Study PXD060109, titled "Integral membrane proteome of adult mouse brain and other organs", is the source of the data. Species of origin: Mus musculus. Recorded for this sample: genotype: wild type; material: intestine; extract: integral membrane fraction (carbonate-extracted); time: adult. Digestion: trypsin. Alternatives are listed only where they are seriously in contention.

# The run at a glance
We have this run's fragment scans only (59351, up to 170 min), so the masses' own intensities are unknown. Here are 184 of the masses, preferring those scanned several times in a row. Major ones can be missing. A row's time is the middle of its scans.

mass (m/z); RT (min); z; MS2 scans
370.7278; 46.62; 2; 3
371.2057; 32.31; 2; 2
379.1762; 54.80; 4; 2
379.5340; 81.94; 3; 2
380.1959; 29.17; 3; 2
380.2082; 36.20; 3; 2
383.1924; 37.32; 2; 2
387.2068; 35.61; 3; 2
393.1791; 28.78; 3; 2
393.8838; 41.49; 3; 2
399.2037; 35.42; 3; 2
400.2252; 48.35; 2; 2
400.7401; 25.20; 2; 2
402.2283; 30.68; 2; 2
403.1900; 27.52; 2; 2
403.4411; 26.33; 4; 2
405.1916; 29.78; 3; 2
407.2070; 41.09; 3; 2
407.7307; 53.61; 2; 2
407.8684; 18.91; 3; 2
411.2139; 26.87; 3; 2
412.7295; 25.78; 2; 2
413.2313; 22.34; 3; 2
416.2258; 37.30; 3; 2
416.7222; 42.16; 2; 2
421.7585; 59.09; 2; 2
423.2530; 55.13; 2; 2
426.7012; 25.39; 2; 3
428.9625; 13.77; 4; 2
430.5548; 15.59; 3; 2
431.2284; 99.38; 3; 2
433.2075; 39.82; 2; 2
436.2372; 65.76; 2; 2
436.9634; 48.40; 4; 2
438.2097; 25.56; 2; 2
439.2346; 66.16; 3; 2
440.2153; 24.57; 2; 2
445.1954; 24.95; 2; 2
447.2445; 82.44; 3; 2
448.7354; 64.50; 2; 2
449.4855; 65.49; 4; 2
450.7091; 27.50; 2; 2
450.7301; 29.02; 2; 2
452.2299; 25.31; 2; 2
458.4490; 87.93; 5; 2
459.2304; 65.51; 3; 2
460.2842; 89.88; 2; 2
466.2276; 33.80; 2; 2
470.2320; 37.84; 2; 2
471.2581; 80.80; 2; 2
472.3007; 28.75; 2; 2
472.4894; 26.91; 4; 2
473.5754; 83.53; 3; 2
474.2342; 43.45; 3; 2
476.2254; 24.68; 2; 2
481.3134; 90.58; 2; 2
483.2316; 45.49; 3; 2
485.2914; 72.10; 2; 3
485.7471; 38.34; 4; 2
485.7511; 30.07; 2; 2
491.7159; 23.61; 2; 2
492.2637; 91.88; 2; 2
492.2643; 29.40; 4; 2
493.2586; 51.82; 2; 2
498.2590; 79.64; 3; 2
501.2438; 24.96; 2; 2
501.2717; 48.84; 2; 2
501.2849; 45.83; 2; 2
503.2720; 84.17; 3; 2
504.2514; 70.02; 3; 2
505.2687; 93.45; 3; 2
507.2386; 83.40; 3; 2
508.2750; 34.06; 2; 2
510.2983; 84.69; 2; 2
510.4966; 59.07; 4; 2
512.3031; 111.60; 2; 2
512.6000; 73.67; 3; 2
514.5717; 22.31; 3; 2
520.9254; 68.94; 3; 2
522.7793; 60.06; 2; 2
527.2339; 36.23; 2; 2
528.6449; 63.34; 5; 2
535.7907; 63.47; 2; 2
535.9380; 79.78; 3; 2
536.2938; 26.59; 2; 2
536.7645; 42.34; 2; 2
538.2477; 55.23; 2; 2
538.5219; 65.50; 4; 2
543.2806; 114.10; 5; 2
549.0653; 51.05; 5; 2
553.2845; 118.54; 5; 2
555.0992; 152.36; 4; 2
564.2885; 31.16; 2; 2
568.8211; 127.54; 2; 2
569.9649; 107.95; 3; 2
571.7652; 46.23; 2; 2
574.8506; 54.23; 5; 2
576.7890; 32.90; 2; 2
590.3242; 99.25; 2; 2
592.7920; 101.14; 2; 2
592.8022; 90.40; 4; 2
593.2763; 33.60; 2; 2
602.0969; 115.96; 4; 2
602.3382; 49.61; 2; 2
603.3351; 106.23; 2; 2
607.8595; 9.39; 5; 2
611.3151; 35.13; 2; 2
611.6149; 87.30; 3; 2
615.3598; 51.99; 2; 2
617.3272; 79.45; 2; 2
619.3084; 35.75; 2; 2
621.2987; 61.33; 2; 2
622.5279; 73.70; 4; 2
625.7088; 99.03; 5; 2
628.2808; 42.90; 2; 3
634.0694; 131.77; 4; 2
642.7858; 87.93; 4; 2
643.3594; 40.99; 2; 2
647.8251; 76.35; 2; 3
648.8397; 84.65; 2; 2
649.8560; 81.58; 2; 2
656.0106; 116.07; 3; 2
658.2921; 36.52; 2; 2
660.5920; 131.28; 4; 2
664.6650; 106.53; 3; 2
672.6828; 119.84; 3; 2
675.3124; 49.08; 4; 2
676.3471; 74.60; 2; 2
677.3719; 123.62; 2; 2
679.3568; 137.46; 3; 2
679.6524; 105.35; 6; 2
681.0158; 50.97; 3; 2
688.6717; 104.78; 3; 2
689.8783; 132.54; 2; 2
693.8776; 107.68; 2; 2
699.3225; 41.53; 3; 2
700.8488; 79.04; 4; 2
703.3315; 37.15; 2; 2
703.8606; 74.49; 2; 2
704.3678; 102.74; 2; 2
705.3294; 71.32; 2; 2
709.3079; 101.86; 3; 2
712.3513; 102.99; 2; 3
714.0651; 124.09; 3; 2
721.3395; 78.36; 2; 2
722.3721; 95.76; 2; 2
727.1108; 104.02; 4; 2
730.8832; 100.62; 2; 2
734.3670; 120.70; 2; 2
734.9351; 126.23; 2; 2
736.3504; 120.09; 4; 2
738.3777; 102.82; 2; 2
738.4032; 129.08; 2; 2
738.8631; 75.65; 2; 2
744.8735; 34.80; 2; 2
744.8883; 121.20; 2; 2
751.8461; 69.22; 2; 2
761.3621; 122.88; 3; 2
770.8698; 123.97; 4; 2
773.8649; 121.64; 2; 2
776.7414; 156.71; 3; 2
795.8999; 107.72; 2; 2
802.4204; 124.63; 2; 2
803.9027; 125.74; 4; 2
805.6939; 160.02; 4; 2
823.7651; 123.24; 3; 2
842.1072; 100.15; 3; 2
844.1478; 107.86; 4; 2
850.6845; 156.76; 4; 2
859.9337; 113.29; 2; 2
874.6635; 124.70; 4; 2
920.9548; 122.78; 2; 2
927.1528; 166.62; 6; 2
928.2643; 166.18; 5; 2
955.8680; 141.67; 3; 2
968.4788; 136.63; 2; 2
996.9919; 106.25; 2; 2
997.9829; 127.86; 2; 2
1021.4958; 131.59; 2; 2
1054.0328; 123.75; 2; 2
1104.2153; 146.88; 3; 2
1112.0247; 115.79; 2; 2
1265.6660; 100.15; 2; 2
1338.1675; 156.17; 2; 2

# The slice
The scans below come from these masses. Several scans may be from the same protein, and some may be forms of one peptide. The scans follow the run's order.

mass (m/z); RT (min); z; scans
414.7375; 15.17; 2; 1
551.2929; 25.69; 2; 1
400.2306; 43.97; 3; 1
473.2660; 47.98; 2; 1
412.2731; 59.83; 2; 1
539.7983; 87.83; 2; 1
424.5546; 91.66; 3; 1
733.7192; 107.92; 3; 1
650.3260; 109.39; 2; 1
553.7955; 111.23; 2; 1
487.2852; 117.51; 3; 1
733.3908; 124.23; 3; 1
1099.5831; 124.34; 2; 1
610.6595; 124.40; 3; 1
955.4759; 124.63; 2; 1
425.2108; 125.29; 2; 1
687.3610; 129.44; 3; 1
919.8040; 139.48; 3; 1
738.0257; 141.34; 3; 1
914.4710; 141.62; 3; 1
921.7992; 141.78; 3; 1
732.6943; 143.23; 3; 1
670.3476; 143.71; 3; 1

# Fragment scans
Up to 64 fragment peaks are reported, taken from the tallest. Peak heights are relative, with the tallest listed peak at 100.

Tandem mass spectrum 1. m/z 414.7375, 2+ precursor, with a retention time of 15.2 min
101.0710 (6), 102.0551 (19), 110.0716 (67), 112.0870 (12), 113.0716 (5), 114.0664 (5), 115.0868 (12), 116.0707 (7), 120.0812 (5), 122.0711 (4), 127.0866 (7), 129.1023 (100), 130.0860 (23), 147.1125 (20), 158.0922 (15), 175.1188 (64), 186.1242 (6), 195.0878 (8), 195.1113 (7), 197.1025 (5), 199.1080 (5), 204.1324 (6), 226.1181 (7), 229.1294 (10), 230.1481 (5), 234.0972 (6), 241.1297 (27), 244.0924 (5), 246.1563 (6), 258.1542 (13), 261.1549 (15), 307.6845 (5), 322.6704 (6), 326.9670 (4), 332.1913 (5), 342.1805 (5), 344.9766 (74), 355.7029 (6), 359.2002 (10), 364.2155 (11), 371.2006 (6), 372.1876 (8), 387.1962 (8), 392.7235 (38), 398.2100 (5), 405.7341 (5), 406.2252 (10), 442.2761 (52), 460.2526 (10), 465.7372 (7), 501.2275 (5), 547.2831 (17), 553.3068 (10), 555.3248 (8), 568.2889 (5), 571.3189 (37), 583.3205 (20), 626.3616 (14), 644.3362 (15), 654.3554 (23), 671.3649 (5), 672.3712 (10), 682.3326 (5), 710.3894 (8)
Candidate peptides: {"TREPVAR": 0.98}
Fragment assignments:
102.0551	E immonium
112.0870	R-NH3 immonium
158.0922	y1-NH3
175.1188	y1
229.1294	y2-NH3
241.1297	b2-NH3
246.1563	y2
258.1542	b2
355.7029	y6-NH3^2
359.2002	a3
364.2155	y6^2
387.1962	b3
405.7341	prec-H2O^2
406.2252	prec-NH3^2
442.2761	y4
553.3068	y5-H2O
555.3248	a5
571.3189	y5
583.3205	b5
626.3616	a6
654.3554	b6
710.3894	y6-NH3
Another precursor seems to contribute: VKNEEPSAQGGK, 3+, precursor 415.21. Ions: y1 147.1125, y2 204.1324, y3 261.1549, y5 460.2526, y6 547.2831, y7 644.3362

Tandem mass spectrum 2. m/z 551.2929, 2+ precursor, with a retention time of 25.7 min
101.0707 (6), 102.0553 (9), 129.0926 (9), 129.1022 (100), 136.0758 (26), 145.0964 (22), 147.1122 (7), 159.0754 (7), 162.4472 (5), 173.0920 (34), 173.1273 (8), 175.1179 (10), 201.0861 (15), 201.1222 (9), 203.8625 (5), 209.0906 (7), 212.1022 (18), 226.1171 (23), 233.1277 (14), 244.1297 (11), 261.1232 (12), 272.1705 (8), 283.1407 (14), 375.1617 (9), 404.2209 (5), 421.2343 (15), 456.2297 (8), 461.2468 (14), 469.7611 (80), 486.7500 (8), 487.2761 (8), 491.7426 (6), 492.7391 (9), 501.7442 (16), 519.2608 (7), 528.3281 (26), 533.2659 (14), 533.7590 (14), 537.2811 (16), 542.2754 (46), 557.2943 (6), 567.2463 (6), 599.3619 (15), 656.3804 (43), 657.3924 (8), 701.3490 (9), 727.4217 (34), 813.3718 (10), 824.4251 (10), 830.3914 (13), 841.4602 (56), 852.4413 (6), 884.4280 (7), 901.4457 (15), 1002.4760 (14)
Candidate peptides: {"YPNAGAGAKPR": 0.99}
Fragment assignments:
136.0758	Y immonium
175.1179	y1
212.1022	int. PN
233.1277	a2
261.1232	b2
272.1705	y2
283.1407	int. PNA
375.1617	b3
421.2343	y9^2
461.2468	y10-NH3^2
469.7611	y10^2
528.3281	y5
599.3619	y6
656.3804	y7
727.4217	y8
824.4251	y9-NH3
841.4602	y9

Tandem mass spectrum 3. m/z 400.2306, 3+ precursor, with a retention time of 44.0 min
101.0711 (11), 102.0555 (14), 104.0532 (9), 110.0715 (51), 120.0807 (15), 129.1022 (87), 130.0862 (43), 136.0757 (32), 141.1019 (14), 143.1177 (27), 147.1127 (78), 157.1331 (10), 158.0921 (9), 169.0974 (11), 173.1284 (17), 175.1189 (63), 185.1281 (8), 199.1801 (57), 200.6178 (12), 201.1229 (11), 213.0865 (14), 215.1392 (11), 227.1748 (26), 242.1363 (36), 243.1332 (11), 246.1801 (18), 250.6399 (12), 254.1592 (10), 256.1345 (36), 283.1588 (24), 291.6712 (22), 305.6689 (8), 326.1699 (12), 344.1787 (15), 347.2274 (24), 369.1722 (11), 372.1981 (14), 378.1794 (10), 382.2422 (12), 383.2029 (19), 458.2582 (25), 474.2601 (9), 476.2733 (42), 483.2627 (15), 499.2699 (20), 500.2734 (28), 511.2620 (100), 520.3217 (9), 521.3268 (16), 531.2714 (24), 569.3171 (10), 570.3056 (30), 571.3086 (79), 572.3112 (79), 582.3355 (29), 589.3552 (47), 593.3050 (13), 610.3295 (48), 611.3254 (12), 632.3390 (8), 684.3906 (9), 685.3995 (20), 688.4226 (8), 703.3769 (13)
Candidate peptides: {"PREQVLETVK": 0.99}
Fragment assignments:
101.0711	Q immonium
102.0555	E immonium
129.1022	y1-H2O
130.0862	y1-NH3
147.1127	y1
246.1801	y2
254.1592	b2
256.1345	b4^2
305.6689	b5^2
326.1699	int. LET-H2O
344.1787	int. LET
347.2274	y3
383.2029	b3
458.2582	y4-H2O
476.2733	y4
511.2620	b4
582.3355	a5
589.3552	y5
593.3050	b5-NH3
610.3295	b5
688.4226	y6

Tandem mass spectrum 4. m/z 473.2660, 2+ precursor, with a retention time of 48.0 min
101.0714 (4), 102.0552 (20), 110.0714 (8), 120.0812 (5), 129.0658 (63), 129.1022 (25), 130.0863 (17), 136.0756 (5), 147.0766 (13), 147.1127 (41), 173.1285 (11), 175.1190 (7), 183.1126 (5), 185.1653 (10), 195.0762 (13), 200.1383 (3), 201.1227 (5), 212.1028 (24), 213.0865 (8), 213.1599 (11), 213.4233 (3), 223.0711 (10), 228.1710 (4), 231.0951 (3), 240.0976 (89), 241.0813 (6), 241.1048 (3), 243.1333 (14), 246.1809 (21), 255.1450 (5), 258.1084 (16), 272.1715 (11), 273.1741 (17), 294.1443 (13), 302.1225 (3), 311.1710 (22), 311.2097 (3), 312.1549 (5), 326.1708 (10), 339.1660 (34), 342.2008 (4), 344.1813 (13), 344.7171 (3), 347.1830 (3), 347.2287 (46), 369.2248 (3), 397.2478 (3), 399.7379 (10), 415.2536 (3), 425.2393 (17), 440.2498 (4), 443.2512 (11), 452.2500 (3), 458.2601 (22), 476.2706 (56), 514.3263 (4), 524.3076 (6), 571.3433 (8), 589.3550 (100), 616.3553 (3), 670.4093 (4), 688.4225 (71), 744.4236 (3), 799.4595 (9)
Against scan 3, this peptide measures about 253.15 Da lighter. Recurring here: scan 3's y1, y2, y3, y4, y5 and y6. Moved by the same mass: that scan's b4 to 258.1084 (b2 here).
Candidate peptides: {"EQVLETVK": 0.99}
Fragment assignments:
101.0714	Q immonium
102.0552	a1
129.1022	y1-H2O
130.0863	y1-NH3
147.1127	y1
173.1285	int. TV-CO
183.1126	int. TV-H2O
185.1653	int. VL-CO
201.1227	int. TV
213.0865	int. ET-H2O
213.1599	int. VL
228.1710	y2-H2O
231.0951	int. ET
240.0976	b2-H2O
241.0813	b2-NH3
243.1333	int. LE
246.1809	y2
258.1084	b2
326.1708	int. LET-H2O
339.1660	b3-H2O
342.2008	int. VLE
344.1813	int. LET
344.7171	y6^2
347.2287	y3
399.7379	y7-H2O^2
443.2512	int. VLET
452.2500	b4-H2O
458.2601	y4-H2O
476.2706	y4
571.3433	y5-H2O
589.3550	y5
670.4093	y6-H2O
688.4225	y6
799.4595	y7-NH3

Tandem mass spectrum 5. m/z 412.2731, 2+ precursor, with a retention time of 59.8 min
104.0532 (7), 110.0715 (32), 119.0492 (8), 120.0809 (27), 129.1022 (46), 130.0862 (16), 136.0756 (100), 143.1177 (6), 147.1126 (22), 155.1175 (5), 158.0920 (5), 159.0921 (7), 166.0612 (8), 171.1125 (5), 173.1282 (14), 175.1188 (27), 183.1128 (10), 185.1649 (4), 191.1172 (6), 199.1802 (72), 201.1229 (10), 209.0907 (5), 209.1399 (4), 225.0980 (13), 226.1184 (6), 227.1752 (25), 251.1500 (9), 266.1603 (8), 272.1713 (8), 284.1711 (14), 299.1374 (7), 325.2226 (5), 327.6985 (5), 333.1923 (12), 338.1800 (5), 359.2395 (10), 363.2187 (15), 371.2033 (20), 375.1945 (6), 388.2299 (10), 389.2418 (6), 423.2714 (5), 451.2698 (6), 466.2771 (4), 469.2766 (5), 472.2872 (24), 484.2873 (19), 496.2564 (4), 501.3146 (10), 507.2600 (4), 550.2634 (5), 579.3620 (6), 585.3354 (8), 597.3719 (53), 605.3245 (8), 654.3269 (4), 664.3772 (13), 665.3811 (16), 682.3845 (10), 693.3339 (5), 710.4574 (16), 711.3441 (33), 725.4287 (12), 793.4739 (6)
Candidate peptides: {"LLLLSHK": 0.99}
Fragment assignments:
110.0715	H immonium
129.1022	y1-H2O
130.0862	y1-NH3
147.1126	y1
199.1802	a2
227.1752	b2
266.1603	y2-H2O
284.1711	y2
338.1800	int. LSH
371.2033	y3
466.2771	y4-H2O
484.2873	y4
579.3620	y5-H2O
597.3719	y5
710.4574	y6

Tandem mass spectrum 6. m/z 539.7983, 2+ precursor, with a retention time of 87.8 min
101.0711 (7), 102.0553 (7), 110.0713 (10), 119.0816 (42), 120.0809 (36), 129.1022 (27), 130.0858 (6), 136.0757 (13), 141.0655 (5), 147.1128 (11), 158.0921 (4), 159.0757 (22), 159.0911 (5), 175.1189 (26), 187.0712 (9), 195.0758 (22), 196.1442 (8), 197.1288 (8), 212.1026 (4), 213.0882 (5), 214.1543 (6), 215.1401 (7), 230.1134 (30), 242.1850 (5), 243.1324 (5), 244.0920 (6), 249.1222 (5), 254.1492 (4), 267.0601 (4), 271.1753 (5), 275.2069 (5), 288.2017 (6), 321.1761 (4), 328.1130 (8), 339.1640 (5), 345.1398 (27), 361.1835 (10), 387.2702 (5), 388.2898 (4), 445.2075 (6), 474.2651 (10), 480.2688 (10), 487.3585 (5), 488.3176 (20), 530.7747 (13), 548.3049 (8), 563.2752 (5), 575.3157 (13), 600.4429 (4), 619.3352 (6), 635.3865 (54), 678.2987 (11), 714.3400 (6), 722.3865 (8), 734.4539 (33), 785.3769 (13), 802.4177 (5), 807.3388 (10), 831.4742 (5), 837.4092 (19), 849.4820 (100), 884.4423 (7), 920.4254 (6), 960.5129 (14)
Candidate peptides: {"TQDVFTVIR": 0.99}
Fragment assignments:
101.0711	Q immonium
120.0809	F immonium
158.0921	y1-NH3
175.1189	y1
212.1026	b2-H2O
213.0882	b2-NH3
230.1134	b2
244.0920	int. QD
249.1222	int. FT
271.1753	y2-NH3
288.2017	y2
328.1130	b3-NH3
345.1398	b3
387.2702	y3
480.2688	y8-H2O^2
488.3176	y4
635.3865	y5
734.4539	y6
831.4742	y7-H2O
849.4820	y7
960.5129	y8-NH3
Another precursor seems to contribute: QLDFTIGER, 2+, precursor 539.78. Ions: y3 361.1835, y4 474.2651, y5 575.3157, y6 722.3865, y7 837.4092

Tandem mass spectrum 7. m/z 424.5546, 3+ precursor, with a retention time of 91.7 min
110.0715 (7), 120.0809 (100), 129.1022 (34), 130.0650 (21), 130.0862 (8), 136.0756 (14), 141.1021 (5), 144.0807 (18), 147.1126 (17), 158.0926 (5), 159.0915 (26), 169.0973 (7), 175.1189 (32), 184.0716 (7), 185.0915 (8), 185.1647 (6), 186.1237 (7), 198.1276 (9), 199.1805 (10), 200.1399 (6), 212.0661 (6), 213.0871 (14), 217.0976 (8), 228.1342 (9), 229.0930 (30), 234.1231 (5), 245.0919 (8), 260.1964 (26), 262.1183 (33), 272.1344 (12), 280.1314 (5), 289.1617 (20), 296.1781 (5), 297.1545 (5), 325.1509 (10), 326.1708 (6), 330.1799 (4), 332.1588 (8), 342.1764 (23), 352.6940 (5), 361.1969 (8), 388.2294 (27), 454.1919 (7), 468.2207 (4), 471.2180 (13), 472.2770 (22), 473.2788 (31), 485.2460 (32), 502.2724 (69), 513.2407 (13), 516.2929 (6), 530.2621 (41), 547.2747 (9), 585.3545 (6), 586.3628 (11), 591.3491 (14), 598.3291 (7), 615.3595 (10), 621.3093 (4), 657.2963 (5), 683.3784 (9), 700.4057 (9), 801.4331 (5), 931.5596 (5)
Candidate peptides: {"NNIEWLNVNR": 0.99}
Fragment assignments:
158.0926	y1-NH3
159.0915	W immonium
175.1189	y1
212.0661	b2-NH3
229.0930	b2
272.1344	y2-NH3
289.1617	y2
325.1509	b3-NH3
342.1764	b3
388.2294	y3
454.1919	b4-NH3
471.2180	b4
485.2460	y4-NH3
502.2724	y4
598.3291	y5-NH3
615.3595	y5
657.2963	b5
801.4331	y6

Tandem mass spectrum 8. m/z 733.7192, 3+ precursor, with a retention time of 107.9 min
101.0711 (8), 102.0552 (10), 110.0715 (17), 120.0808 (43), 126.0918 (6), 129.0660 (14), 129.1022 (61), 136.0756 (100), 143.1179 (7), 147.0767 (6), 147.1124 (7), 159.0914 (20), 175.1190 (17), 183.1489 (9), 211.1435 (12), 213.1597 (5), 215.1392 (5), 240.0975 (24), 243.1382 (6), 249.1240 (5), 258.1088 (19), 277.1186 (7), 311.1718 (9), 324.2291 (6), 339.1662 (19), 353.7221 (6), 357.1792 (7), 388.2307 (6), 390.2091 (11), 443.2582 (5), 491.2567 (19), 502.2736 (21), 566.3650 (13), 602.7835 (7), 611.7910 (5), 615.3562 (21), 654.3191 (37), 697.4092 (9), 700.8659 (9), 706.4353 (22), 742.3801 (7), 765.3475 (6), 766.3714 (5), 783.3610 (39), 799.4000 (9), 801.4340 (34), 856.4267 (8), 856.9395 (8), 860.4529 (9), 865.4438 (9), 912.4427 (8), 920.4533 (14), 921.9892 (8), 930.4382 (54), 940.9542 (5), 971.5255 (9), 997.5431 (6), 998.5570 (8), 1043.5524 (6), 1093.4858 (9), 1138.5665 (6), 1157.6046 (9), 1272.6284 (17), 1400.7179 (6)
Against scan 7, this peptide measures about 927.49 Da heavier. Shared peaks include scan 7's y1, y3, y4, y5 and y6.
Candidate peptides: {"EQVLETVKN(deam)NIEWLNVNR": 0.85, "EQVLETVKNN(deam)IEWLNVNR": 0.10}
Fragment assignments for the first candidate:
101.0711	Q immonium
102.0552	a1
159.0914	W immonium
175.1190	y1
240.0975	b2-H2O
258.1088	b2
339.1662	b3-H2O
357.1792	b3
388.2307	y3
502.2736	y4
615.3562	y5
700.8659	y11^2
801.4340	y6
856.9395	y14-NH3^2
865.4438	y14^2
921.9892	y15^2
971.5255	y16^2
1043.5524	y8
1138.5665	b10-H2O
1157.6046	y9
1272.6284	y10
1400.7179	y11

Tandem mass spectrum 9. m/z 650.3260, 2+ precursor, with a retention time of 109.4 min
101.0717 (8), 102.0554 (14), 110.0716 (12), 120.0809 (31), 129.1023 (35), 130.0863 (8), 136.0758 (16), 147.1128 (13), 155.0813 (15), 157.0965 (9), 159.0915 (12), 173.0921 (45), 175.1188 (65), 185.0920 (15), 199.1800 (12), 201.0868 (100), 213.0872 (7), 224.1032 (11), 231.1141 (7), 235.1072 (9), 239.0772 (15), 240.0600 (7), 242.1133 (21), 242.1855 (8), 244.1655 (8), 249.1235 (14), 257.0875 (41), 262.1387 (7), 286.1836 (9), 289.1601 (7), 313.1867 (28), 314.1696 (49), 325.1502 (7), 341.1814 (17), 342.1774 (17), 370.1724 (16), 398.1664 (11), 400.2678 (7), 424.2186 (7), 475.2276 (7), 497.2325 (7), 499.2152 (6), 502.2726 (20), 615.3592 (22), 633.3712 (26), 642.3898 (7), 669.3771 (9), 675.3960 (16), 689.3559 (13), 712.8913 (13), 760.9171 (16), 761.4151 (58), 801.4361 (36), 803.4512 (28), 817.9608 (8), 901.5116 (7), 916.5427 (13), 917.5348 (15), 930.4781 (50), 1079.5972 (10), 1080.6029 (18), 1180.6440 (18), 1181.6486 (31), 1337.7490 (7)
Compared with scan 7, this peptide measures about 28.00 Da heavier. Shared peaks include that scan's y1, y2, y4, y5 and y6. Moved by the same mass: that scan's b2 to 257.0875, b3 to 370.1724, b4 to 499.2152.
Candidate peptides: {"(fo)-NNIEWLNVNR": 0.85}
Fragment assignments:
102.0554	E immonium
159.0915	W immonium
175.1188	y1
239.0772	b2-H2O
240.0600	b2-NH3
257.0875	b2
289.1601	y2
342.1774	a3
370.1724	b3
499.2152	b4
502.2726	y4
615.3592	y5
801.4361	y6
930.4781	y7

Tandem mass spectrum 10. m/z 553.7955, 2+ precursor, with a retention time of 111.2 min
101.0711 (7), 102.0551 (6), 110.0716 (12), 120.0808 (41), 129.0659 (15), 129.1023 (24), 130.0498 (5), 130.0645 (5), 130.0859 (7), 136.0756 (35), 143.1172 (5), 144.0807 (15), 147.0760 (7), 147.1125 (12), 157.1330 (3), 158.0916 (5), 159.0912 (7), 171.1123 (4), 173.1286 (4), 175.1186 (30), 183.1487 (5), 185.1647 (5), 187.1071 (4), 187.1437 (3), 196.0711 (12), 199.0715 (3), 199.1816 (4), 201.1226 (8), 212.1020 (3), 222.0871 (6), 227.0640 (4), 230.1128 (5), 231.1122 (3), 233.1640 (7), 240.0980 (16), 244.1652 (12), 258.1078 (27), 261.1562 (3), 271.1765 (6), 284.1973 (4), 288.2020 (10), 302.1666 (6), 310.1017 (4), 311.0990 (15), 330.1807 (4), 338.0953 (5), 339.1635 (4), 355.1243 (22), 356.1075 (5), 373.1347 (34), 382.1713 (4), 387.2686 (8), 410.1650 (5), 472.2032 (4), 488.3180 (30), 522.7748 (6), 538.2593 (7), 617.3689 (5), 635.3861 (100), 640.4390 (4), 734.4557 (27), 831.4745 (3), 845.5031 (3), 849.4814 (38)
Relative to scan 6, the neutral mass is about 27.99 Da heavier. Recurring here: that scan's y1, y2, y3, y4, y5, y6 and y7. Shifted by that mass: scan 6's b2 to 258.1078, b3 to 373.1347.
Candidate peptides: {"(fo)-TQDVFTVIR": 0.65, "T(fo)QDVFTVIR": 0.25}
Fragment assignments for the first candidate:
101.0711	Q immonium
102.0551	a1
120.0808	F immonium
130.0498	b1
158.0916	y1-NH3
173.1286	int. TV-CO
175.1186	y1
201.1226	int. TV
230.1128	a2
240.0980	b2-H2O
258.1078	b2
271.1765	y2-NH3
288.2020	y2
355.1243	b3-H2O
356.1075	b3-NH3
373.1347	b3
387.2686	y3
472.2032	b4
488.3180	y4
635.3861	y5
734.4557	y6
831.4745	y7-H2O
849.4814	y7

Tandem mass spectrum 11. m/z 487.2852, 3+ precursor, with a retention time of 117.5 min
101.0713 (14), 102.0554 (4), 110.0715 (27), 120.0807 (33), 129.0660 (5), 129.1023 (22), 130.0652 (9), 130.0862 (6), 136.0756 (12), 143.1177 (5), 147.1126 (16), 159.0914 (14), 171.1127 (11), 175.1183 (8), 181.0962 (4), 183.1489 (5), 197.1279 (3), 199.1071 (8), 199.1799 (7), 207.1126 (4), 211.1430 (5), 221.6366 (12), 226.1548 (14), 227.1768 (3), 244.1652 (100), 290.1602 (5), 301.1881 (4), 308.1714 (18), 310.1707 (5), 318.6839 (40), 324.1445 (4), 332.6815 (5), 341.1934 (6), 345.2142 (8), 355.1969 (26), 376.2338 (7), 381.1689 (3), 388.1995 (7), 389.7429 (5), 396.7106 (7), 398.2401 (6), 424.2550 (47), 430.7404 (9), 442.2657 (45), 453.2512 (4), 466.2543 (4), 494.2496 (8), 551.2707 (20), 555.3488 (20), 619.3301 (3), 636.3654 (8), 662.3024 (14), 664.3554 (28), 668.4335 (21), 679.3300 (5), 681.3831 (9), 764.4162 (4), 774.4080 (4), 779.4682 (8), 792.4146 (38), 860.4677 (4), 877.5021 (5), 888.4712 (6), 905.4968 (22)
Candidate peptides: {"GLHWGLQLLPTPK": 0.99}
Fragment assignments:
101.0713	Q immonium
110.0715	H immonium
129.1023	y1-H2O
130.0862	y1-NH3
143.1177	a2
147.1126	y1
159.0914	W immonium
171.1127	b2
181.0962	int. PT-H2O
183.1489	int. LP-CO
199.1071	int. PT
199.1799	int. LL-CO
211.1430	int. LP
221.6366	y4^2
226.1548	y2-H2O
227.1768	int. LL
244.1652	y2
290.1602	b3-H2O
308.1714	b3
324.1445	int. HW
332.6815	b6^2
345.2142	y3
381.1689	int. HWG
388.1995	b7-NH3^2
389.7429	y7-H2O^2
396.7106	b7^2
424.2550	y4-H2O
442.2657	y4
453.2512	b8^2
466.2543	a4
494.2496	b4
551.2707	b5
555.3488	y5
636.3654	y11-H2O^2
664.3554	b6
668.4335	y6
764.4162	a7
774.4080	b7-H2O
779.4682	y7-NH3
792.4146	b7
877.5021	a8
888.4712	b8-NH3
905.4968	b8

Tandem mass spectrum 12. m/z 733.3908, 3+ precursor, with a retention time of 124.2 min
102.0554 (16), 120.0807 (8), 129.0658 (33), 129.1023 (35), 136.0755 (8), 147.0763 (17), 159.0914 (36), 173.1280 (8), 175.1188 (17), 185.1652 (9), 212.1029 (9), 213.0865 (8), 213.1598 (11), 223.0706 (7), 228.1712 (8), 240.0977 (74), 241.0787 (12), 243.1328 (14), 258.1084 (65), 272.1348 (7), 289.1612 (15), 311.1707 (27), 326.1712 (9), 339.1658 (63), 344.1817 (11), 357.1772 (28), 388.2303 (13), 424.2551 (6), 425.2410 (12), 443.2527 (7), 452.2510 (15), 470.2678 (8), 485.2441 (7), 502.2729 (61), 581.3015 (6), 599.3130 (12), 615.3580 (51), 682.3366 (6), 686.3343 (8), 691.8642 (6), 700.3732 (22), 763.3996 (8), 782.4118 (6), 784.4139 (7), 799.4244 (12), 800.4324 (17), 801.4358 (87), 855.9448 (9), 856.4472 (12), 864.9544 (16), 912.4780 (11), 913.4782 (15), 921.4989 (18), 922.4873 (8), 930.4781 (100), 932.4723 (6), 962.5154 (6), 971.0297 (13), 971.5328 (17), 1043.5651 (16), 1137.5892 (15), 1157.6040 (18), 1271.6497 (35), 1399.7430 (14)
Compared with scan 8, this peptide measures about 0.99 Da lighter. Recurring here: that scan's b3, y1, y3, y4, y5, y6, y8 and y9. Shifted by that mass, divided by the ion's charge: that scan's y10 to 1271.6497, y11 to 1399.7430, y11^2 to 700.3732, y14^2 to 864.9544, y15^2 to 921.4989.
Candidate peptides: {"EQVLETVKNNIEWLNVNR": 0.99}
Fragment assignments:
102.0554	a1
159.0914	W immonium
175.1188	y1
185.1652	int. VL-CO
213.1598	int. VL
228.1712	int. VK
240.0977	b2-H2O
241.0787	b2-NH3
243.1328	int. LE
258.1084	b2
272.1348	y2-NH3
289.1612	y2
326.1712	int. LET-H2O
339.1658	b3-H2O
344.1817	int. LET
357.1772	b3
388.2303	y3
443.2527	int. VLET
452.2510	b4-H2O
485.2441	y4-NH3
502.2729	y4
615.3580	y5
682.3366	b6-H2O
691.8642	y11-NH3^2
700.3732	y11^2
784.4139	y6-NH3
799.4244	b7
800.4324	y13^2
801.4358	y6
855.9448	y14-H2O^2
856.4472	y14-NH3^2
864.9544	y14^2
921.4989	y15^2
930.4781	y7
962.5154	y16-NH3^2
971.0297	y16^2
971.5328	y16^2 M+1
1043.5651	y8
1137.5892	b10-H2O
1157.6040	y9
1271.6497	y10
1399.7430	y11

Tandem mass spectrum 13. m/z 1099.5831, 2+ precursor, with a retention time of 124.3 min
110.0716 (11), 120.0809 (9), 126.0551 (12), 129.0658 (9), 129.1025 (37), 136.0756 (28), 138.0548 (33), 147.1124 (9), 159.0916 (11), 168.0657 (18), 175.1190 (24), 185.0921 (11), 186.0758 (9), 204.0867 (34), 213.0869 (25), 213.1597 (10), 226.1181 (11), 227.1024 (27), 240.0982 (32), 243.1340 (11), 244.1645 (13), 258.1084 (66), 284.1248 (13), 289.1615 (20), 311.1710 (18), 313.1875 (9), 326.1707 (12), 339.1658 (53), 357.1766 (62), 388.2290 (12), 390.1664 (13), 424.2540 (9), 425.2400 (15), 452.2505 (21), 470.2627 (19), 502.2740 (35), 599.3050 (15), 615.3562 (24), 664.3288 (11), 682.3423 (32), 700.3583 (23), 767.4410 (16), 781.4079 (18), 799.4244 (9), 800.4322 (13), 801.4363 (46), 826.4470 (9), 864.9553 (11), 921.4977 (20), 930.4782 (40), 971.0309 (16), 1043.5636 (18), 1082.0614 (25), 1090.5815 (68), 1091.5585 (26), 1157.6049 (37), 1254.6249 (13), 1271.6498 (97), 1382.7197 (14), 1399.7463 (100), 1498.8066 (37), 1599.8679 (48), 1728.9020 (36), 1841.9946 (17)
Same neutral mass as scan 12, at another charge and at about the same time. The peaks in common include scan 12's y8, y9, y10, y11, y13^2, y14^2, y15^2 and y16^2.
Candidate peptides: {"EQVLETVKNNIEWLNVNR": 0.99}
Fragment assignments:
159.0916	W immonium
175.1190	y1
213.1597	int. VL
240.0982	b2-H2O
243.1340	int. LE
258.1084	b2
289.1615	y2
339.1658	b3-H2O
357.1766	b3
388.2290	y3
452.2505	b4-H2O
470.2627	b4
502.2740	y4
599.3050	b5
615.3562	y5
682.3423	b6-H2O
700.3583	b6
781.4079	b7-H2O
799.4244	b7
800.4322	y13^2
801.4363	y6
864.9553	y14^2
921.4977	y15^2
930.4782	y7
971.0309	y16^2
1043.5636	y8
1090.5815	prec-H2O^2
1157.6049	y9
1254.6249	y10-NH3
1271.6498	y10
1382.7197	y11-NH3
1399.7463	y11
1498.8066	y12
1599.8679	y13
1728.9020	y14
1841.9946	y15

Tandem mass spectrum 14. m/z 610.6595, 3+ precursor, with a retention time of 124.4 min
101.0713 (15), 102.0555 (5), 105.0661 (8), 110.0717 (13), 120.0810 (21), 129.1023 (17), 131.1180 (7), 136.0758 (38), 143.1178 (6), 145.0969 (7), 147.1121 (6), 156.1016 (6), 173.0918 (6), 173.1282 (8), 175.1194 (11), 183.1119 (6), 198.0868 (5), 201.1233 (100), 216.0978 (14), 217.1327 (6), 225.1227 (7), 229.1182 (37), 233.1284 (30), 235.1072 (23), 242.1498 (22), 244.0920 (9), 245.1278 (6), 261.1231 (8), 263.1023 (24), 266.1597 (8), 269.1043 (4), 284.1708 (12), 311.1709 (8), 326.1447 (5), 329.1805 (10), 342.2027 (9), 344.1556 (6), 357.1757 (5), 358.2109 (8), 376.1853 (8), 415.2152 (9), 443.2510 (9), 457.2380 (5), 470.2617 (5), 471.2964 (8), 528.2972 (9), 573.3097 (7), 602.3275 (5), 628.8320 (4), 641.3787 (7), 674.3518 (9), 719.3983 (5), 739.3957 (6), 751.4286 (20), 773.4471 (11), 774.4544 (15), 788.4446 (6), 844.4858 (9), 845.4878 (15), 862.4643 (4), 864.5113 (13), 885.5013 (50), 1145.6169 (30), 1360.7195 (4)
Candidate peptides: {"DILQSQPYPFILMHK": 0.99}
Fragment assignments:
101.0713	Q immonium
110.0717	H immonium
120.0810	F immonium
129.1023	y1-H2O
136.0758	Y immonium
147.1121	y1
198.0868	int. QS-H2O
201.1233	a2
216.0978	int. QS
217.1327	int. PF-CO
229.1182	b2
233.1284	int. PY-CO
242.1498	int. LQ
245.1278	int. PF
261.1231	int. PY
266.1597	y2-H2O
269.1043	int. MH
284.1708	y2
311.1709	int. LQS-H2O
326.1447	int. QSQ-H2O
329.1805	int. LQS
342.2027	b3
344.1556	int. QSQ
358.2109	int. PFI
415.2152	y3
443.2510	y7^2
457.2380	int. LQSQ
470.2617	b4
471.2964	int. PFIL
528.2972	y4
573.3097	y9^2
628.8320	y10-NH3^2
641.3787	y5
739.3957	int. PFILMH
788.4446	y6
885.5013	y7
1145.6169	y9
1360.7195	y11

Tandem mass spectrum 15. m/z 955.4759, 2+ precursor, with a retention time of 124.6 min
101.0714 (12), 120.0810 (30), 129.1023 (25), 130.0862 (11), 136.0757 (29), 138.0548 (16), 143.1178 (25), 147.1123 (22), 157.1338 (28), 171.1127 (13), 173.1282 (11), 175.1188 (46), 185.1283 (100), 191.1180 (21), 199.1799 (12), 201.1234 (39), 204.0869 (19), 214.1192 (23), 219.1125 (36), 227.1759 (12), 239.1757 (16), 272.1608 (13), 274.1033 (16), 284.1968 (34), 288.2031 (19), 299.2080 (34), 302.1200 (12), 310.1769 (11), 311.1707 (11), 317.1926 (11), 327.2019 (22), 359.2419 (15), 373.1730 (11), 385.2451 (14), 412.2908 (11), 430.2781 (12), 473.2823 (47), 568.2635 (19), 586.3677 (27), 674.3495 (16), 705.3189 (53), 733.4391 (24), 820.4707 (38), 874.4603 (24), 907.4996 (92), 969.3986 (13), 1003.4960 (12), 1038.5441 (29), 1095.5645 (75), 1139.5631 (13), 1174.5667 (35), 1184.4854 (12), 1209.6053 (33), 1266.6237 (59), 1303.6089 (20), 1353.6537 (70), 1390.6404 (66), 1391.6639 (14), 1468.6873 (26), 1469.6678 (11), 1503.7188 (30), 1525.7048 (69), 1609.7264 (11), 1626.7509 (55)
Candidate peptides: {"IAVTGDSGNGMSSFINALR": 0.99}
Fragment assignments:
120.0810	F immonium
143.1178	int. AV-CO
157.1338	a2
171.1127	int. AV
173.1282	int. VT-CO
175.1188	y1
185.1283	b2
201.1234	int. VT
272.1608	int. AVT
274.1033	int. TGD
284.1968	b3
288.2031	y2
359.2419	y3
373.1730	int. VTGD
385.2451	b4
473.2823	y4
586.3677	y5
733.4391	y6
820.4707	y7
907.4996	y8
1038.5441	y9
1095.5645	y10
1209.6053	y11
1266.6237	y12
1353.6537	y13
1468.6873	y14
1525.7048	y15
1609.7264	y16-NH3
1626.7509	y16

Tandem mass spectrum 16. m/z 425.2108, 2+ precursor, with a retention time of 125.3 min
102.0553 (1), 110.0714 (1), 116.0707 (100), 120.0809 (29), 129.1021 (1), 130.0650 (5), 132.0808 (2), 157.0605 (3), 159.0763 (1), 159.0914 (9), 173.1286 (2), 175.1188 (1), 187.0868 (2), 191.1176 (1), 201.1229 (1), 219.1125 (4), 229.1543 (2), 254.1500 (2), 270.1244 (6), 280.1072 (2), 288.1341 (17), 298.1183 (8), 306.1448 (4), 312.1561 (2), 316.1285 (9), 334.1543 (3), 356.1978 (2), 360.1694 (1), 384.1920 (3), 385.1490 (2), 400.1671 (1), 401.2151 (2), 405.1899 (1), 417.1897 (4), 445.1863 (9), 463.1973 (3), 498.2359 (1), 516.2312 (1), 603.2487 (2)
Candidate peptides: {"EWFASLP": 0.90}
Fragment assignments:
102.0553	a1
116.0707	y1
120.0809	F immonium
159.0763	int. AS
159.0914	W immonium
173.1286	int. SL-CO
191.1176	int. FA-CO
201.1229	int. SL
219.1125	int. FA
229.1543	y2
288.1341	a2
298.1183	b2-H2O
306.1448	int. FAS
316.1285	b2
334.1543	int. WF
405.1899	int. WFA
445.1863	b3-H2O
463.1973	b3
516.2312	b4-H2O
603.2487	b5-H2O

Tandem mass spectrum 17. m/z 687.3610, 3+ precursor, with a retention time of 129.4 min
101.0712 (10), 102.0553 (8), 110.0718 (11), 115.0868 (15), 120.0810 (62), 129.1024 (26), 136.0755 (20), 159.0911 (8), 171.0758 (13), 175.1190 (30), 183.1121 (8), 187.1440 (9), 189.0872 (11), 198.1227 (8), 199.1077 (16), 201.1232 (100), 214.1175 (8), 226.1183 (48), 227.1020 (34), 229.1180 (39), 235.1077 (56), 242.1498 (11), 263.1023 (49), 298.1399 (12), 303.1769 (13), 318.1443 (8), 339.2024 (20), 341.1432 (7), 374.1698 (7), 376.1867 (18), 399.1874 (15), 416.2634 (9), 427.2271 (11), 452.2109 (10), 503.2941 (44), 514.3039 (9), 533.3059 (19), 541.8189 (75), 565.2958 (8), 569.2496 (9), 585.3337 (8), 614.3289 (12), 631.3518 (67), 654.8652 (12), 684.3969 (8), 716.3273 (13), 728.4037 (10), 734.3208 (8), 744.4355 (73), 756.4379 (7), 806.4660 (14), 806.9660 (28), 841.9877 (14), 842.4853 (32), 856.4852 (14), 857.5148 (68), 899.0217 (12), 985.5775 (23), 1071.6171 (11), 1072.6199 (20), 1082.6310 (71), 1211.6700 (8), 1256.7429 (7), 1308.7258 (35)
Candidate peptides: {"DLSTSTFPEPQLLQSIQR": 0.99}
Fragment assignments:
101.0712	Q immonium
102.0553	E immonium
120.0810	F immonium
171.0758	int. ST-H2O
175.1190	y1
189.0872	int. ST
198.1227	int. PQ-CO
199.1077	int. PE-CO
201.1232	a2
226.1183	int. PQ
227.1020	int. PE
229.1180	b2
242.1498	int. QL
298.1399	b3-H2O
303.1769	y2
339.2024	int. PQL
374.1698	int. FPE
399.1874	b4-H2O
416.2634	y3
452.2109	int. PEPQ
503.2941	y4
533.3059	y9-NH3^2
541.8189	y9^2
565.2958	int. PEPQL
614.3289	y5-NH3
631.3518	y5
654.8652	y11^2
728.4037	y12^2
744.4355	y6
857.5148	y7
985.5775	y8
1082.6310	y9
1211.6700	y10
1308.7258	y11
Another precursor seems to contribute: DFLAGGVAAAISKTAVAPIER, 3+, precursor 686.38. Ions: b2 263.1023, b3 376.1867, y5 585.3337, y8 856.4852, y10 1071.6171

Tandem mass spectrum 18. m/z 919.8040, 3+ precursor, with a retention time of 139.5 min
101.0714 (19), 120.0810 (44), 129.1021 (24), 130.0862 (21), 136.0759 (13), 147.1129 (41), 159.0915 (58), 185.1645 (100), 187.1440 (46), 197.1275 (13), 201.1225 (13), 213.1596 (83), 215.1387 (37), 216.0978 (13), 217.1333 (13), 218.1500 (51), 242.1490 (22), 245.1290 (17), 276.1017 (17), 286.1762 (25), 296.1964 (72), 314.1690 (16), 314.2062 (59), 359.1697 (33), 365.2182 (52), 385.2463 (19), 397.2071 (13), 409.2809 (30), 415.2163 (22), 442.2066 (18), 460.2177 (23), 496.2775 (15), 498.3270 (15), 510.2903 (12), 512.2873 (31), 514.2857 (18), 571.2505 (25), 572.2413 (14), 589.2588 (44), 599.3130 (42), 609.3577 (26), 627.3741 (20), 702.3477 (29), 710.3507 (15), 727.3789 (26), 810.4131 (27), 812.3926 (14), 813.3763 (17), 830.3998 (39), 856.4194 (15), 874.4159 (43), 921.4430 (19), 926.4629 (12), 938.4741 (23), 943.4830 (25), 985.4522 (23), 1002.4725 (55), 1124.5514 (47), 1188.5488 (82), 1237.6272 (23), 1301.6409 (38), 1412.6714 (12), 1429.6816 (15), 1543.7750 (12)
Candidate peptides: {"IVTIAEPFNTELQLWQM(ox)QSFFAK": 0.99}
Fragment assignments:
101.0714	Q immonium
120.0810	F immonium
129.1021	y1-H2O
130.0862	y1-NH3
147.1129	y1
159.0915	W immonium
185.1645	a2
187.1440	int. TI-CO
197.1275	int. TI-H2O
201.1225	y2-NH3
213.1596	b2
215.1387	int. TI
216.0978	int. NT
217.1333	int. PF-CO
218.1500	y2
242.1490	int. LQ
245.1290	int. PF
276.1017	int. QM(ox)
286.1762	int. TIA
296.1964	b3-H2O
314.1690	int. IAE
314.2062	b3
359.1697	int. PFN
365.2182	y3
385.2463	int. VTIA
409.2809	b4-H2O
415.2163	int. TIAE
460.2177	int. PFNT
498.3270	b5
512.2873	y4
589.2588	int. PFNTE
599.3130	y5
609.3577	b6-H2O
627.3741	b6
702.3477	int. PFNTEL
710.3507	y6-NH3
727.3789	y6
810.4131	y7-CH4SO
874.4159	y7
938.4741	y8-CH4SO
985.4522	y8-NH3
1002.4725	y8
1124.5514	y9-CH4SO
1188.5488	y9
1301.6409	y10
1412.6714	y11-NH3
1429.6816	y11

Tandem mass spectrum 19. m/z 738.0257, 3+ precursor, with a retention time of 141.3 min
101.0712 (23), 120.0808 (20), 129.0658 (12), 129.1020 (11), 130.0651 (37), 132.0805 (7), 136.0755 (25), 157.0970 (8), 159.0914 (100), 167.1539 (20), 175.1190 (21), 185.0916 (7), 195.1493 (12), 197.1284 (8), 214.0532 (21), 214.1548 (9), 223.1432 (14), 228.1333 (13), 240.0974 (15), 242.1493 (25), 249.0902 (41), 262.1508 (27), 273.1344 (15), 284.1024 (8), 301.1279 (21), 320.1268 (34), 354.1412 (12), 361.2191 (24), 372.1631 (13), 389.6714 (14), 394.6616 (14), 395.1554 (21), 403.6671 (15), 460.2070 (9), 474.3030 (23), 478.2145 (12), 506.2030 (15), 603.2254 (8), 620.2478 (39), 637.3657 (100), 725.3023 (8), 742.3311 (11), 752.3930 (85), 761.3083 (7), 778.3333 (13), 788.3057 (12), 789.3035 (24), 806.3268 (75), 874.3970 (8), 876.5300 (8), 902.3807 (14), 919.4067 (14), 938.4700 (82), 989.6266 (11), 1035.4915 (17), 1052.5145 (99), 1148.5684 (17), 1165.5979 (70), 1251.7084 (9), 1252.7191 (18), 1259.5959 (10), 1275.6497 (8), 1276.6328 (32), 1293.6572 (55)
Candidate peptides: {"TM(ox)AWNWIQLNWDYLVSR": 0.99}
Fragment assignments:
101.0712	Q immonium
136.0755	Y immonium
159.0914	W immonium
175.1190	y1
185.0916	b2-CH4SO
214.1548	int. IQ-CO
228.1333	int. LN
242.1493	int. IQ
249.0902	b2
262.1508	y2
273.1344	int. WN-CO
301.1279	int. WN
320.1268	b3
361.2191	y3
372.1631	int. AWN
474.3030	y4
478.2145	a4
506.2030	b4
603.2254	b5-NH3
620.2478	b5
637.3657	y5
742.3311	b6-CH4SO
752.3930	y6
778.3333	a6
789.3035	b6-NH3
806.3268	b6
902.3807	b7-NH3
919.4067	b7
938.4700	y7
1035.4915	y8-NH3
1052.5145	y8
1148.5684	y9-NH3
1165.5979	y9
1275.6497	y10-H2O
1276.6328	y10-NH3
1293.6572	y10

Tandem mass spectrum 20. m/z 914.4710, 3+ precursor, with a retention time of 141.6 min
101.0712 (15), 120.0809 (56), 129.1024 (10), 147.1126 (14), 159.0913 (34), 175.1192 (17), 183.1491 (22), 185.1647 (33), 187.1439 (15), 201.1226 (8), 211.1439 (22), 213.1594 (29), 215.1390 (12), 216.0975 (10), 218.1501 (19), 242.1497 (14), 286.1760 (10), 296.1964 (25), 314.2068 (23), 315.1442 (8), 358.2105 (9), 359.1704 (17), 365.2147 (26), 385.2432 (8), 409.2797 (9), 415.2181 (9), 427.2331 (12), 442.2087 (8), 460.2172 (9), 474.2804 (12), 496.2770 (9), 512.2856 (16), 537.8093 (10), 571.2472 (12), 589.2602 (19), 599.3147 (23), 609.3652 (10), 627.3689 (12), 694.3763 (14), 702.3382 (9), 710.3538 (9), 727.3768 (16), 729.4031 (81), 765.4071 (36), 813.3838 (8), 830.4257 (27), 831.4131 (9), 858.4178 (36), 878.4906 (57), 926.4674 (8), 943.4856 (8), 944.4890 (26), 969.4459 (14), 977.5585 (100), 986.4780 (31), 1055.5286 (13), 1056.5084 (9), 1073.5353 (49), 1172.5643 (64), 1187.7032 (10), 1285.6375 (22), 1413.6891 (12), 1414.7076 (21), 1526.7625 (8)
Relative to scan 18, this peptide measures about 16.00 Da lighter. The peaks in common include scan 18's b3, b6, y1, y2, y3, y4, y5 and y6. Moved by the same mass: scan 18's y7 to 858.4178, y8 to 986.4780, y9 to 1172.5643, y10 to 1285.6375, y11 to 1413.6891.
Candidate peptides: {"IVTIAEPFNTELQLWQMQSFFAK": 0.99}
Fragment assignments:
101.0712	Q immonium
120.0809	F immonium
129.1024	y1-H2O
147.1126	y1
159.0913	W immonium
185.1647	a2
187.1439	int. TI-CO
201.1226	y2-NH3
213.1594	b2
215.1390	int. TI
216.0975	int. NT
218.1501	y2
242.1497	int. LQ
286.1760	int. TIA
296.1964	b3-H2O
314.2068	b3
315.1442	int. WQ
359.1704	int. PFN
365.2147	y3
385.2432	int. VTIA
409.2797	b4-H2O
415.2181	int. TIAE
460.2172	int. PFNT
512.2856	y4
589.2602	int. PFNTE
599.3147	y5
609.3652	b6-H2O
627.3689	b6
710.3538	y6-NH3
727.3768	y6
858.4178	y7
969.4459	y8-NH3
986.4780	y8
1172.5643	y9
1285.6375	y10
1413.6891	y11
1526.7625	y12
Another precursor seems to contribute: LALMHGAALVPIFSFGENNLFNQVENTPGTWLR, 4+, precursor 914.97. Ions: y1 175.1192, y3 474.2804, y6 729.4031, b8 765.4071, b9 878.4906, y8 944.4890, b10 977.5585, y9 1073.5353, y12 1414.7076

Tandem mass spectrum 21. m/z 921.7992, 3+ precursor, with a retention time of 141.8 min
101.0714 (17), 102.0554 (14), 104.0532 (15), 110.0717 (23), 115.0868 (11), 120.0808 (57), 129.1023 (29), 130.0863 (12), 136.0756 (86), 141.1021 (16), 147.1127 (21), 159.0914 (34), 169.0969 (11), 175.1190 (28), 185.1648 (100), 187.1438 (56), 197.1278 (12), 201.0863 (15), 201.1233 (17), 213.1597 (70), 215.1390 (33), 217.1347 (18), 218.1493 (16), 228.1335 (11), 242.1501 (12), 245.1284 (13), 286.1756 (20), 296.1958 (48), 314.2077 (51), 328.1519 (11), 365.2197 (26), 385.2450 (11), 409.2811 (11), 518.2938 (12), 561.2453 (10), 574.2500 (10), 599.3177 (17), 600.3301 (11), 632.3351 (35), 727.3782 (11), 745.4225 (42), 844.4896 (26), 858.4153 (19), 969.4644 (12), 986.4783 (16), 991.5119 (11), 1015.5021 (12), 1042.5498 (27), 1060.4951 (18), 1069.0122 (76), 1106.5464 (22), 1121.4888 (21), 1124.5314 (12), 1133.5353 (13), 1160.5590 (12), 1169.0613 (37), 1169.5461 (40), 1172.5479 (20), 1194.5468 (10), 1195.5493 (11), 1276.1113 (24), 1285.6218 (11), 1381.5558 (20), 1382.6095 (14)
Against scan 20, the neutral mass is about 21.98 Da heavier. Shared peaks include scan 20's y2, y3, y5, y6, y7, y8, y9 and y10.
Candidate peptides: {"IVTIAEPFNTELQLWQMQSFFAK + a sodium ion in place of a proton (+21.982 Da) (site open)": 0.90}
Fragment assignments:
101.0714	Q immonium
102.0554	E immonium
104.0532	M immonium
120.0808	F immonium
129.1023	y1-H2O
130.0863	y1-NH3
147.1127	y1
159.0914	W immonium
185.1648	a2
187.1438	int. TI-CO
197.1278	int. TI-H2O
201.0863	int. AE
201.1233	y2-NH3
213.1597	b2
215.1390	int. TI
217.1347	int. PF-CO
218.1493	y2
242.1501	int. LQ
245.1284	int. PF
286.1756	int. TIA
296.1958	b3-H2O
314.2077	b3
365.2197	y3
385.2450	int. VTIA
409.2811	b4-H2O
599.3177	y5
727.3782	y6
858.4153	y7
986.4783	y8
1060.4951	y17-NH3^2
1069.0122	y17^2
1124.5314	y18-H2O^2
1133.5353	y18^2
1169.0613	y19^2
1172.5479	y9
1276.1113	y21^2
1285.6218	y10

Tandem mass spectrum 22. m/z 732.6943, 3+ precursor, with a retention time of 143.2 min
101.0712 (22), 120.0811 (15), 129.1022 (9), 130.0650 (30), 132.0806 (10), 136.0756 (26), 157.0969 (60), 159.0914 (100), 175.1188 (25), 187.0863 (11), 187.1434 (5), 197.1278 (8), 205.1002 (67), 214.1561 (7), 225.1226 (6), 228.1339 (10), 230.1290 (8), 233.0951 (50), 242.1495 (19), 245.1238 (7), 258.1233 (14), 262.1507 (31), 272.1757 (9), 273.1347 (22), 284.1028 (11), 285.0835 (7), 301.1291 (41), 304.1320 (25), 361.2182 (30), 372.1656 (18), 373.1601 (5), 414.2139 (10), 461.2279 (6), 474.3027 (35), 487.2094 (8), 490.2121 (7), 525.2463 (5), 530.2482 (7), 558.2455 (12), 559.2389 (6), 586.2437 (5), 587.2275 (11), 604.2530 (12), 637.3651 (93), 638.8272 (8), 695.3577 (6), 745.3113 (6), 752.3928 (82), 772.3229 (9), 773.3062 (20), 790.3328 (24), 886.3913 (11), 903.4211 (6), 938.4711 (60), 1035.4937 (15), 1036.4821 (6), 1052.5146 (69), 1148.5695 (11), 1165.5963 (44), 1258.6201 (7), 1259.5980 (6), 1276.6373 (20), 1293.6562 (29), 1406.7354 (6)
Against scan 19, the neutral mass is about 15.99 Da lighter. The peaks in common include that scan's y3, y4, y5, y6, y7, y8, y9 and y10. Moved by the same mass: that scan's b2 to 233.0951, b3 to 304.1320, b4 to 490.2121, b5 to 604.2530, b6 to 790.3328.
Candidate peptides: {"TMAWNWIQLNWDYLVSR": 0.99}
Fragment assignments:
101.0712	Q immonium
136.0756	Y immonium
159.0914	W immonium
175.1188	y1
205.1002	a2
214.1561	int. IQ-CO
228.1339	int. LN
230.1290	int. AW-CO
233.0951	b2
242.1495	int. IQ
245.1238	y2-NH3
258.1233	int. AW
262.1507	y2
273.1347	int. WN-CO
301.1291	int. WN
304.1320	b3
361.2182	y3
372.1656	int. AWN
414.2139	int. NWI
461.2279	y7-NH3^2
474.3027	y4
487.2094	int. WNW
490.2121	b4
558.2455	int. AWNW
586.2437	b5-H2O
587.2275	b5-NH3
604.2530	b5
637.3651	y5
695.3577	y11-NH3^2
752.3928	y6
772.3229	b6-H2O
773.3062	b6-NH3
790.3328	b6
886.3913	b7-NH3
903.4211	b7
938.4711	y7
1035.4937	y8-NH3
1052.5146	y8
1148.5695	y9-NH3
1165.5963	y9
1276.6373	y10-NH3
1293.6562	y10
1406.7354	y11

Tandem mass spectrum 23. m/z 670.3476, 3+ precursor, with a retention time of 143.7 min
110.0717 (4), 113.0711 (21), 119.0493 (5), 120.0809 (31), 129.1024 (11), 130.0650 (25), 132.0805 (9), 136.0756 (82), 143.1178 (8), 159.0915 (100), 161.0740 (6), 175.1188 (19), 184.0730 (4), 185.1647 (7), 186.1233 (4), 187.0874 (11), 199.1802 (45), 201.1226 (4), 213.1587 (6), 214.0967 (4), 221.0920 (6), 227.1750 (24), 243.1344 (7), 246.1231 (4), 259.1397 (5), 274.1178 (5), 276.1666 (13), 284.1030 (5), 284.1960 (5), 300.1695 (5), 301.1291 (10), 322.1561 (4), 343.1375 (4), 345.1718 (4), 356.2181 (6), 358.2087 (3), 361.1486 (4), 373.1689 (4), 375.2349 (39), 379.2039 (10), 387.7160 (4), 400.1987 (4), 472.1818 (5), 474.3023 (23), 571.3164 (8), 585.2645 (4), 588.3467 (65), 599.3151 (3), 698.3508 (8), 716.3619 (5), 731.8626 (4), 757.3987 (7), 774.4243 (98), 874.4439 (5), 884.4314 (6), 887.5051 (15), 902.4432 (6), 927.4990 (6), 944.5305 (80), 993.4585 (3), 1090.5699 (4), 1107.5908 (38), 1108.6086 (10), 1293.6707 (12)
Candidate peptides: {"LLESSWWYGLWNVVTR": 0.99}
Fragment assignments:
136.0756	Y immonium
159.0915	W immonium
175.1188	y1
199.1802	a2
201.1226	int. VT
221.0920	int. YG
227.1750	b2
243.1344	int. LE
246.1231	int. SW-CO
259.1397	y2-NH3
274.1178	int. SW
276.1666	y2
300.1695	int. LW
301.1291	int. WN
343.1375	int. SSW-H2O
356.2181	b3
358.2087	y3-NH3
361.1486	int. SSW
375.2349	y3
379.2039	y6-NH3^2
387.7160	y6^2
400.1987	int. WNV
474.3023	y4
571.3164	y5-NH3
588.3467	y5
698.3508	b6-H2O
716.3619	b6
731.8626	y11-NH3^2
757.3987	y6-NH3
774.4243	y6
874.4439	a7
884.4314	b7-H2O
887.5051	y7
902.4432	b7
927.4990	y8-NH3
944.5305	y8
1090.5699	y9-NH3
1107.5908	y9
1293.6707	y10

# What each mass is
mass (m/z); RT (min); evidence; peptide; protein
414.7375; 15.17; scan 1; TREPVAR; Tlcd2
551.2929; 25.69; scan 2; YPNAGAGAKPR; Enpep
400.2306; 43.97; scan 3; PREQVLETVK; Enpep
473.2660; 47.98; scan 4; EQVLETVK; Enpep
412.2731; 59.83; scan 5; LLLLSHK; Tlcd2
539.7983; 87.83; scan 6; TQDVFTVIR; Enpep
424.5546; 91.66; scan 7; NNIEWLNVNR; Enpep
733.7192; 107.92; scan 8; EQVLETVKN(deam)NIEWLNVNR (site uncertain); Enpep
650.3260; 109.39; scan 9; (fo)-NNIEWLNVNR; Enpep
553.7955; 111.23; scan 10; (fo)-TQDVFTVIR (site uncertain); Enpep
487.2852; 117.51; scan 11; GLHWGLQLLPTPK; Tlcd2
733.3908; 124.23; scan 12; EQVLETVKNNIEWLNVNR; Enpep
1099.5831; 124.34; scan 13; EQVLETVKNNIEWLNVNR; Enpep
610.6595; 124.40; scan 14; DILQSQPYPFILMHK; Tlcd2
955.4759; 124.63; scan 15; IAVTGDSGNGMSSFINALR; Igtp (or a close relative)
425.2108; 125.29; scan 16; EWFASLP; Enpep
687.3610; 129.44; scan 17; DLSTSTFPEPQLLQSIQR; Igtp (or a close relative)
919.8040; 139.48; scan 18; IVTIAEPFNTELQLWQM(ox)QSFFAK; Enpep
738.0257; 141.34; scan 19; TM(ox)AWNWIQLNWDYLVSR; Enpep
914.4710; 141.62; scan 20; IVTIAEPFNTELQLWQMQSFFAK; Enpep
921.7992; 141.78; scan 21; IVTIAEPFNTELQLWQMQSFFAK + a sodium ion in place of a proton (+21.982 Da) (site open); Enpep
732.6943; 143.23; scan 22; TMAWNWIQLNWDYLVSR; Enpep
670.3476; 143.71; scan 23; LLESSWWYGLWNVVTR; Igtp

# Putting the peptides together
- Scans 1, 5, 11 and 14: 4 peptides of TLC domain-containing protein 2 (Tlcd2, Q8VC26). These scans cover residues 18-30, 149-155, 224-238 and 242-248 of its 310 residues.
- Scans 2, 3, 4, 6, 7, 8, 9, 10, 12, 13, 16, 18, 19, 20, 21 and 22: 9 peptides of Glutamyl aminopeptidase (Enpep, P16406). These scans cover residues 838-846, 856-872, 883-934 and 939-945 of its 945 residues.
- Scans 15, 17 and 23: 3 peptides of Immunity-related GTPase family M protein 3 (Igtp, Q9DCE9). These scans cover residues 87-105, 204-221 and 372-387 of its 423 residues. 2 of the peptides could also come from a close relative.